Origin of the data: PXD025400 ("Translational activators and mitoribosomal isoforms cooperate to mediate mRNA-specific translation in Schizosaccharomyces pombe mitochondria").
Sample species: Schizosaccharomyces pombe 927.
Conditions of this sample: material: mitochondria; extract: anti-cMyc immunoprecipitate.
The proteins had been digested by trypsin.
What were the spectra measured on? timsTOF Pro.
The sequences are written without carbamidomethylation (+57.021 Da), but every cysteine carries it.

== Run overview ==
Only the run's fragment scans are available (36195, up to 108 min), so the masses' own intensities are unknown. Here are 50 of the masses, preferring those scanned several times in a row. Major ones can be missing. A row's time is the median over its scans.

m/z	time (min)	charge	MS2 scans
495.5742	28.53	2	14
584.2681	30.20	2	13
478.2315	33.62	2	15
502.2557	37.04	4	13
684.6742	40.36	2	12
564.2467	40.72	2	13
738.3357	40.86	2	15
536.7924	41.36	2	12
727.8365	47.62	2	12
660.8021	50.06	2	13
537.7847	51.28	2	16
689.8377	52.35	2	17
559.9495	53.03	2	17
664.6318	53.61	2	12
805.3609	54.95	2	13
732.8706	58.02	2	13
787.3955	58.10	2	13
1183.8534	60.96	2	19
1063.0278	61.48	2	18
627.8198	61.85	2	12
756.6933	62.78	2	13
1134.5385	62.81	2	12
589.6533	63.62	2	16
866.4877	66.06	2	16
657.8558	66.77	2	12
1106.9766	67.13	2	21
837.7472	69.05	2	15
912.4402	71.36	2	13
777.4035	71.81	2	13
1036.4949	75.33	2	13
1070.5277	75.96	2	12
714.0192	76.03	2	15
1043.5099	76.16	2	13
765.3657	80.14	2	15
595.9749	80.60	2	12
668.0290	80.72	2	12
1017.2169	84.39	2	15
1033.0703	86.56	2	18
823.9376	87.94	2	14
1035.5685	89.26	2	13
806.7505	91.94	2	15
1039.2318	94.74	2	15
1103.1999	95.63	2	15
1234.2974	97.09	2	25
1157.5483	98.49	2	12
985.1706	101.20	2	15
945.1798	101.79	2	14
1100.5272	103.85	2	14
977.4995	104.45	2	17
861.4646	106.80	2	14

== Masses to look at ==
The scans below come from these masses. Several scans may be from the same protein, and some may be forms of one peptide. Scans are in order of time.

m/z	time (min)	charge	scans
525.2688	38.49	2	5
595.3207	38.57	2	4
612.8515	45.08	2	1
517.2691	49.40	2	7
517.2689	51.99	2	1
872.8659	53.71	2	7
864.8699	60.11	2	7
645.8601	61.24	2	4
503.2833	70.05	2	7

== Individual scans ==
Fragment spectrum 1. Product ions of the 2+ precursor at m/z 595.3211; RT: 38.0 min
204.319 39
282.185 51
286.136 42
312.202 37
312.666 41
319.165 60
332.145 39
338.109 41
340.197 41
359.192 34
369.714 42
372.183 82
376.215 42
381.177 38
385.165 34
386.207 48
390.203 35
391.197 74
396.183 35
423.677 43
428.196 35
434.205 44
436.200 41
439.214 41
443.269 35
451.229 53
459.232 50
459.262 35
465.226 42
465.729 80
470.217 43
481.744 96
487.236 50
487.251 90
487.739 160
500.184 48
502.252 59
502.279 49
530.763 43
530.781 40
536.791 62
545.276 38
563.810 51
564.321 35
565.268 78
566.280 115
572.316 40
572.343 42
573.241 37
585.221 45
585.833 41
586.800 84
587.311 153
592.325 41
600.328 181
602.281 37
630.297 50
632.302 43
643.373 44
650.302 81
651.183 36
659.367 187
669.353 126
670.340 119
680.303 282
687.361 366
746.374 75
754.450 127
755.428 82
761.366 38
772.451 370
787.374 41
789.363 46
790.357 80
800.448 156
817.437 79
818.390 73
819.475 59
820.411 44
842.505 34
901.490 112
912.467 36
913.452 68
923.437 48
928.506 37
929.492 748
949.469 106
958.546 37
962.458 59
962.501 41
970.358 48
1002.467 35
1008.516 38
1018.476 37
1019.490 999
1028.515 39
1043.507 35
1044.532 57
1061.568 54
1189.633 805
Peak identities: 390.203 (y3+), 962.501 (y8+), 481.744 (y8++), 359.192 (b3+), 487.251 (b4+), 600.328 (b5+), 687.361 (b6+), 800.448 (b7+), 929.492 (b8+), 372.183 (y3-H2O+), 470.217 (b4-NH3+), 669.353 (b6-H2O+), 670.340 (b6-NH3+), 912.467 (b8-NH3+), 659.367 (a6+), 772.451 (a7+), 901.490 (a8+), 586.800 (parent-NH3++), 1189.633 (parent+)
Hits: {"RAMQLSIENK": "high, 99%"}

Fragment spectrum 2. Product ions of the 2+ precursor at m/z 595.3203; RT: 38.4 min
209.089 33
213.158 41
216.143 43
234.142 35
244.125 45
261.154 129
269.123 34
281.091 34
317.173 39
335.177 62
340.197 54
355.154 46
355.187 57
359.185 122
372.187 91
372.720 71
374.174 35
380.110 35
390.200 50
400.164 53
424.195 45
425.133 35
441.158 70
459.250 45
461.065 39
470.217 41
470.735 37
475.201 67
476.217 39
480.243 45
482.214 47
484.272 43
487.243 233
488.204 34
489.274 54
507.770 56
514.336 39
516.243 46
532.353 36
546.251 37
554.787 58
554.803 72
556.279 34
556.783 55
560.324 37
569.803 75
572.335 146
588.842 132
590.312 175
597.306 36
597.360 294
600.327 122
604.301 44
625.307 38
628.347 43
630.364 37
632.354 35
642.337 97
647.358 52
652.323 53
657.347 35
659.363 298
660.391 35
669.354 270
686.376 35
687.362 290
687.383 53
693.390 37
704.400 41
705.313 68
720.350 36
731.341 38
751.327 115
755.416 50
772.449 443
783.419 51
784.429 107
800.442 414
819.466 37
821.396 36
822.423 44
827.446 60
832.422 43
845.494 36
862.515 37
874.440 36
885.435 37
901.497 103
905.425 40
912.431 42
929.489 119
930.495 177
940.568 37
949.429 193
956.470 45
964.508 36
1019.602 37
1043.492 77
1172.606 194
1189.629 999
The same precursor as scan 1 and at about the same time. Recurring here: that scan's b3+, b4+, b5+, b6+, b7+, b8+ and y3+.
Peak identities: 261.154 (y2+), 390.200 (y3+), 590.312 (y5+), 359.185 (b3+), 487.243 (b4+), 600.327 (b5+), 687.362 (b6+), 800.442 (b7+), 929.489 (b8+), 244.125 (y2-NH3+), 372.187 (y3-H2O+), 686.376 (y6-NH3+), 470.217 (b4-NH3+), 669.354 (b6-H2O+), 335.177 (b6-H2O++), 783.419 (b7-NH3+), 459.250 (a4+), 572.335 (a5+), 659.363 (a6+), 772.449 (a7+), 1189.629 (parent+)
Hits: {"RAMQLSIENK": "high, 99%"}

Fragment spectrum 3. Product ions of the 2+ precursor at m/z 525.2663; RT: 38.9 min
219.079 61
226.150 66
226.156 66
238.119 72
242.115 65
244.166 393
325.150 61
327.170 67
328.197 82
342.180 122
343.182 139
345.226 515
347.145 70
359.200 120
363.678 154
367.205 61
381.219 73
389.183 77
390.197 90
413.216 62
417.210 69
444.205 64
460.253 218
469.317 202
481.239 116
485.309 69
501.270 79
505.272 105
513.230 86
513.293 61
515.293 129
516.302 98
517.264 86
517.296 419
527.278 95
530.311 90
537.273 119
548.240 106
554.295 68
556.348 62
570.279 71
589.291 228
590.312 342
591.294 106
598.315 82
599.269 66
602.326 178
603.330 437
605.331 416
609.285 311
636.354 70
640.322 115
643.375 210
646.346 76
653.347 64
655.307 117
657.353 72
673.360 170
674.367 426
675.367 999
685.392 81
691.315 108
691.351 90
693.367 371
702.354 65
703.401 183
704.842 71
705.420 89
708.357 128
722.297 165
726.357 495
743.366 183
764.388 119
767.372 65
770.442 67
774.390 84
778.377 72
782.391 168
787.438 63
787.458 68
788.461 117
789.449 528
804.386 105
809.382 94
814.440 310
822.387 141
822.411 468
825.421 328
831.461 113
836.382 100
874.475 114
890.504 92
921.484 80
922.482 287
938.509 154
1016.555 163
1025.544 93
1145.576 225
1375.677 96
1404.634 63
Against scan 2, the neutral mass is about 140.11 Da lighter. Recurring here: scan 2's y3+ and y5+. Moved by the same mass: scan 2's b3+ to 219.079 (b2+ here).
Peak identities: 390.197 (y3+), 590.312 (y5+), 703.401 (y6+), 831.461 (y7+), 219.079 (b2+), 347.145 (b3+), 685.392 (y6-H2O+), 814.440 (y7-NH3+), 481.239 (y8-NH3++)
Hits: {"AM(+15.99)QLSIENK": "fairly high, 90%"}

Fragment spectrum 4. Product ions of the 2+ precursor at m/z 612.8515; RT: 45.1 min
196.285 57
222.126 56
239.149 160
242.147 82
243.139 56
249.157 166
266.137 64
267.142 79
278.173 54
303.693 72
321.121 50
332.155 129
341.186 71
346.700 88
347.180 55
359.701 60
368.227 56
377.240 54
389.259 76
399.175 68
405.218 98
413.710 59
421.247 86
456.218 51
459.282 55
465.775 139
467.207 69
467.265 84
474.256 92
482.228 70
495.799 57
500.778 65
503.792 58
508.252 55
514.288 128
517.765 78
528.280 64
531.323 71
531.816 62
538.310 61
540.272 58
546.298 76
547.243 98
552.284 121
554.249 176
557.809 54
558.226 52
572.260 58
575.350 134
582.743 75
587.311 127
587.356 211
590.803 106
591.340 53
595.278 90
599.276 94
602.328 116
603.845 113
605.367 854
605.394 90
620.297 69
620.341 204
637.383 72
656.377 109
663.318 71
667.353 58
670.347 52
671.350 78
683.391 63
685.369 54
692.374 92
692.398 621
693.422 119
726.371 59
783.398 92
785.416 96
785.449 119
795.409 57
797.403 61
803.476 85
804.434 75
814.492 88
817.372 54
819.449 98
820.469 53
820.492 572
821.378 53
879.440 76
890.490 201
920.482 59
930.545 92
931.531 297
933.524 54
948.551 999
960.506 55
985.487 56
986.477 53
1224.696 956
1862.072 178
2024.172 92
Peak identities: 605.367 (y5+), 692.398 (y6+), 346.700 (y6++), 820.492 (y7+), 948.551 (y8+), 531.323 (y9++), 405.218 (b3+), 620.341 (b5+), 587.356 (y5-H2O+), 930.545 (y8-H2O+), 931.531 (y8-NH3+), 465.775 (y8-H2O++), 602.328 (b5-H2O+), 249.157 (a2+), 603.845 (parent-H2O++), 1224.696 (parent+)
Hits: {"YIQKSPFLTK": "high, 99%"}

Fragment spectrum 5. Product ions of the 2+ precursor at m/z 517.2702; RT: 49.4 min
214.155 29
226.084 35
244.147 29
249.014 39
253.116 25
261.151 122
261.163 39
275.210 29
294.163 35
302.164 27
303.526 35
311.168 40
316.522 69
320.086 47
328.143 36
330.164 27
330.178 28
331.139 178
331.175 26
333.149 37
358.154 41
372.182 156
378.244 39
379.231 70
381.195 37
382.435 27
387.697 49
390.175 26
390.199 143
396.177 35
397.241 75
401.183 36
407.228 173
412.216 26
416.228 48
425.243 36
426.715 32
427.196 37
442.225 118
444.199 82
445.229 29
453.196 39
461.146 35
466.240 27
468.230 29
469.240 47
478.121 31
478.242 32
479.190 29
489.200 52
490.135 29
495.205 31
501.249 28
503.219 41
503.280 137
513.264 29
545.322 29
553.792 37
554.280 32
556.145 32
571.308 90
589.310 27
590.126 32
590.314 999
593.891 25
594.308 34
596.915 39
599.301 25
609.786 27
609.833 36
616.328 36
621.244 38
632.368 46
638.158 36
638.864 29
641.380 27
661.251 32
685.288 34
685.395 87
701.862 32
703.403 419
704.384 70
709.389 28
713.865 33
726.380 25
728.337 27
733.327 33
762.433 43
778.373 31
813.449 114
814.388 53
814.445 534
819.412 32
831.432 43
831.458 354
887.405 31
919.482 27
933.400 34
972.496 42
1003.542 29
Relative to scan 3, the neutral mass is about 15.99 Da lighter. The peaks in common include that scan's y3+, y5+, y6+ and y7+.
Peak identities: 261.151 (y2+), 390.199 (y3+), 503.280 (y4+), 590.314 (y5+), 703.403 (y6+), 831.458 (y7+), 416.228 (y7++), 331.139 (b3+), 372.182 (y3-H2O+), 685.395 (y6-H2O+), 813.449 (y7-H2O+), 814.445 (y7-NH3+), 407.228 (y7-H2O++), 427.196 (b4-NH3+), 330.164 (int(SIE))
Hits: {"AMQLSIENK": "high, 99%"}

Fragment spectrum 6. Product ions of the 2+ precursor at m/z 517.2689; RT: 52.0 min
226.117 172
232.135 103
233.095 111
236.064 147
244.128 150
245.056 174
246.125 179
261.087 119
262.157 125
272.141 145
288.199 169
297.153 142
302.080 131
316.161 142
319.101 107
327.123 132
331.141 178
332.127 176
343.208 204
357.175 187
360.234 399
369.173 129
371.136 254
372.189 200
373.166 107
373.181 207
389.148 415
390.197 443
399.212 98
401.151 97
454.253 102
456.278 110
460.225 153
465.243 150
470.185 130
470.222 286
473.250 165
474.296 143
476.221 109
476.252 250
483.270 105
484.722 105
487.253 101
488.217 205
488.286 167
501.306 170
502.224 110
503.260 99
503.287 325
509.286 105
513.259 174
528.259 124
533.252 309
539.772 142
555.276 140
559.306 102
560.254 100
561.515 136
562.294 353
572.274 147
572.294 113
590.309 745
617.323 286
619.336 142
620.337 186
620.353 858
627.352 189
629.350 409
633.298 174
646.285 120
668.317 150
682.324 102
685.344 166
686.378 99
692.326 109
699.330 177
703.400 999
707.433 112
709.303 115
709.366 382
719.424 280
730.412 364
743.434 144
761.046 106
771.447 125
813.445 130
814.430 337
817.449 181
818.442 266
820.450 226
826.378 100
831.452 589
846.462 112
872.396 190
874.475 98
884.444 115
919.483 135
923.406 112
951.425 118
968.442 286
The same precursor as scan 5, but 3 min later. Recurring here: that scan's b3+, y3+, y4+, y5+, y6+ and y7+.
Peak identities: 390.197 (y3+), 503.287 (y4+), 590.309 (y5+), 703.400 (y6+), 831.452 (y7+), 331.141 (b3+), 244.128 (y2-NH3+), 372.189 (y3-H2O+), 373.166 (y3-NH3+), 572.294 (y5-H2O+), 686.378 (y6-NH3+), 813.445 (y7-H2O+), 814.430 (y7-NH3+), 357.175 (int(IEN))
Hits: {"AMQLSIENK": "high, 99%"}

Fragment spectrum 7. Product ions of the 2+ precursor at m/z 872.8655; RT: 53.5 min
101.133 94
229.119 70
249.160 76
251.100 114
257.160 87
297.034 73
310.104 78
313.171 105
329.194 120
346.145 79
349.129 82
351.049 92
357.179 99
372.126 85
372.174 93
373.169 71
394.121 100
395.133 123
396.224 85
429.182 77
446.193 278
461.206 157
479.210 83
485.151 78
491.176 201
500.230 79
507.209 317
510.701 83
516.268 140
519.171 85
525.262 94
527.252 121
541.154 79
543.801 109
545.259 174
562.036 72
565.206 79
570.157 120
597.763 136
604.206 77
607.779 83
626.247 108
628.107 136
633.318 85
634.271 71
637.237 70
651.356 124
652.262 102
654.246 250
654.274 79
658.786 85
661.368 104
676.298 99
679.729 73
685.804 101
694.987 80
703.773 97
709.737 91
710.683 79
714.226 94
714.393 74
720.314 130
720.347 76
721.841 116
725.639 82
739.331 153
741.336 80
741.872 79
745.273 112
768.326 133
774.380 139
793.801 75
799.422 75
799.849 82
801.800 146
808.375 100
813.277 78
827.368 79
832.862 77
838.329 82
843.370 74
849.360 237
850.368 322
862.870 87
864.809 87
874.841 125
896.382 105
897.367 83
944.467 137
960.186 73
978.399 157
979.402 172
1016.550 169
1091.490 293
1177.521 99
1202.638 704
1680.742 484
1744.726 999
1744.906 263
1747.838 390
Peak identities: 720.314 (y6+), 849.360 (y7+), 978.399 (y8+), 1091.490 (y9+), 676.298 (y11++), 394.121 (b3+), 507.209 (b4+), 654.246 (b5+), 896.382 (b7+), 257.160 (y2-H2O+), 251.100 (a2+), 626.247 (a5+), 1744.726 (parent+), 979.402 (y8+ 13C)
Hits: {"YDDLM(+15.99)LEENDDTQK": "fairly high, 90%"}

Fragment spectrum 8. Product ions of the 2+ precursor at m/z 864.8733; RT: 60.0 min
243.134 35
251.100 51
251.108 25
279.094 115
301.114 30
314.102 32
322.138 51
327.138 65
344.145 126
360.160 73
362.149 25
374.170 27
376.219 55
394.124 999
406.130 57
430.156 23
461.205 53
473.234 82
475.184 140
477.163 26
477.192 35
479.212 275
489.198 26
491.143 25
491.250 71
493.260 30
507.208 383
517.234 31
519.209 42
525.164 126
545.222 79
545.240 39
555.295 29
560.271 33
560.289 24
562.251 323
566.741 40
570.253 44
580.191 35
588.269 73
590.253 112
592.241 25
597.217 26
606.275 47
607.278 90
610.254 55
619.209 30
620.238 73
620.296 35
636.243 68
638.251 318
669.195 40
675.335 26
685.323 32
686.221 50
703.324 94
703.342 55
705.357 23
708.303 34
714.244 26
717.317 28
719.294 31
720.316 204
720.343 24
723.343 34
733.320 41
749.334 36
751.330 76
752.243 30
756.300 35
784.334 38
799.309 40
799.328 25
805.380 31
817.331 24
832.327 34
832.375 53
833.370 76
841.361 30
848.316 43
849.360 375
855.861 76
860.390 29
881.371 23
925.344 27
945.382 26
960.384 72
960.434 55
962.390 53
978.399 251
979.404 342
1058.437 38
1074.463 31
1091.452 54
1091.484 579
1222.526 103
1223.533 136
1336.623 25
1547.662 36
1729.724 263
Compared with scan 7, this peptide measures about 15.98 Da lighter. The peaks in common include that scan's b3+, b4+, y6+, y7+, y8+ and y9+. Shifted by that mass: that scan's b5+ to 638.251.
Peak identities: 376.219 (y3+), 491.250 (y4+), 606.275 (y5+), 720.316 (y6+), 849.360 (y7+), 978.399 (y8+), 1091.484 (y9+), 1222.526 (y10+), 279.094 (b2+), 394.124 (b3+), 507.208 (b4+), 638.251 (b5+), 751.330 (b6+), 473.234 (y4-H2O+), 588.269 (y5-H2O+), 832.327 (y7-NH3+), 960.384 (y8-H2O+), 1074.463 (y9-NH3+), 717.317 (y12-NH3++), 1547.662 (y13-H2O+), 489.198 (b4-H2O+), 620.238 (b5-H2O+), 733.320 (b6-H2O+), 251.100 (a2+), 479.212 (a4+), 610.254 (a5+), 723.343 (a6+), 855.861 (parent-H2O++), 243.134 (int(LE)), 344.145 (int(DDL)), 360.160 (int(DLM)), 475.184 (int(DDLM)), 1223.533 (y10+ 13C)
Hits: {"YDDLMLEENDDTQK": "high, 99%"}

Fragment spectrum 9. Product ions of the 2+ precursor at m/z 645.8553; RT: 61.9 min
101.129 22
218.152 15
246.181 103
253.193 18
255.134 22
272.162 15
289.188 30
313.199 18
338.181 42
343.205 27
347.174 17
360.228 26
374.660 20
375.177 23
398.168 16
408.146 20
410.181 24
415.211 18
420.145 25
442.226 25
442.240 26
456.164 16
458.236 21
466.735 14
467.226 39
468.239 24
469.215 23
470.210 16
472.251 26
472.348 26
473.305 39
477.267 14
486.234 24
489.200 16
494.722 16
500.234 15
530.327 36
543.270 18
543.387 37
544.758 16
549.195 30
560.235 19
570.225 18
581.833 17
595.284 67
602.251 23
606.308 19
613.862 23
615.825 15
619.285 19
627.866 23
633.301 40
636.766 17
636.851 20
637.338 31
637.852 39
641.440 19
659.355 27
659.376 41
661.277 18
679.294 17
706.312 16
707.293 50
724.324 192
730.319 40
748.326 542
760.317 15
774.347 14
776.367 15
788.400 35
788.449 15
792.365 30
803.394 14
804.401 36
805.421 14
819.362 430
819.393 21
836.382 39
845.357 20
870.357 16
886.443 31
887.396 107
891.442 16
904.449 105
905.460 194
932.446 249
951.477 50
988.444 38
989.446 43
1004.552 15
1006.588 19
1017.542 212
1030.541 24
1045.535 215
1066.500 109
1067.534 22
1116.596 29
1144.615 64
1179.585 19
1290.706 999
Peak identities: 246.181 (y2+), 472.348 (y4+), 543.387 (y5+), 486.234 (b4+), 633.301 (b5+), 748.326 (b6+), 374.660 (b6++), 819.362 (b7+), 410.181 (b7++), 932.446 (b8+), 466.735 (b8++), 1045.535 (b9+), 1144.615 (b10+), 788.449 (y7-NH3+), 398.168 (b3-NH3+), 730.319 (b6-H2O+), 458.236 (a4+), 904.449 (a8+), 1017.542 (a9+), 636.851 (parent-H2O++), 637.338 (parent-NH3++), 1290.706 (parent+)
Hits: {"EREAFDALIVK": "fairly high, 95%"}
Apparently also in the isolation window: IIDYEEGLAAAK, charge 2, m/z 646.84; its peaks: 218.152 (y2+), 289.188 (y3+), 473.305 (y5+), 530.327 (y6+), 659.376 (y7+), 951.477 (y9+), 1066.500 (y10+), 1179.585 (y11+)

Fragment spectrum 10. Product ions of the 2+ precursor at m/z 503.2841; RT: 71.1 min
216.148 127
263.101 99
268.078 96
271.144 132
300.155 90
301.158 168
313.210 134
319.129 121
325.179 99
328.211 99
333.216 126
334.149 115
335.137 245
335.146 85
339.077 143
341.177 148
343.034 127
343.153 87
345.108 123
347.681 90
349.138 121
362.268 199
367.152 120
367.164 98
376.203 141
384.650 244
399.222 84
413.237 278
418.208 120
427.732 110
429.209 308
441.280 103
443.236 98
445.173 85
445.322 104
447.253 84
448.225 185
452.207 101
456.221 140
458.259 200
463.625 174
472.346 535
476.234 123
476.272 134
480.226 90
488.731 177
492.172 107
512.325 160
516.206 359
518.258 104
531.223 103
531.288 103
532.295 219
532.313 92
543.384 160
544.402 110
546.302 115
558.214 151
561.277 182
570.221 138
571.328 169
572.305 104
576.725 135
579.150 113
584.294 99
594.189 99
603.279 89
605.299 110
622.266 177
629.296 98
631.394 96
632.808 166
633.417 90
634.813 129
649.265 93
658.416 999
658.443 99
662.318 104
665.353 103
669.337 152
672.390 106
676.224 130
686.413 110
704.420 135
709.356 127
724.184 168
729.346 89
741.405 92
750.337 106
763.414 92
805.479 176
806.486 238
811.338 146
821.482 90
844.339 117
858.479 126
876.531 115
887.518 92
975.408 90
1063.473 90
Peak identities: 472.346 (y4+), 543.384 (y5+), 658.416 (y6+), 805.479 (y7+), 445.173 (b4-H2O+), 516.206 (b5-H2O+), 629.296 (b6-H2O+)
Hits: {"EAFDALIVK": "high, 99%"}

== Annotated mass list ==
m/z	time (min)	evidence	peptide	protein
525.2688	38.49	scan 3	AM(+15.99)QLSIENK	qcr7
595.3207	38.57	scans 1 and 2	RAMQLSIENK	qcr7
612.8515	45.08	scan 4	YIQKSPFLTK	qcr7
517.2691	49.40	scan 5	AMQLSIENK	qcr7
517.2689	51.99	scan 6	AMQLSIENK	qcr7
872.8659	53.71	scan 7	YDDLM(+15.99)LEENDDTQK	qcr7
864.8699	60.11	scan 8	YDDLMLEENDDTQK	qcr7
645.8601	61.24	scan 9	EREAFDALIVK	qcr7
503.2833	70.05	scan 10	EAFDALIVK	qcr7

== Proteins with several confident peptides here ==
- Scans 1, 2, 3, 4, 5, 6, 7, 8, 9 and 10: 6 peptides of Cytochrome b-c1 complex subunit 7 (qcr7, O74533). These scans cover residues 9-18, 40-53, 72-81 and 111-121 of its 137 residues.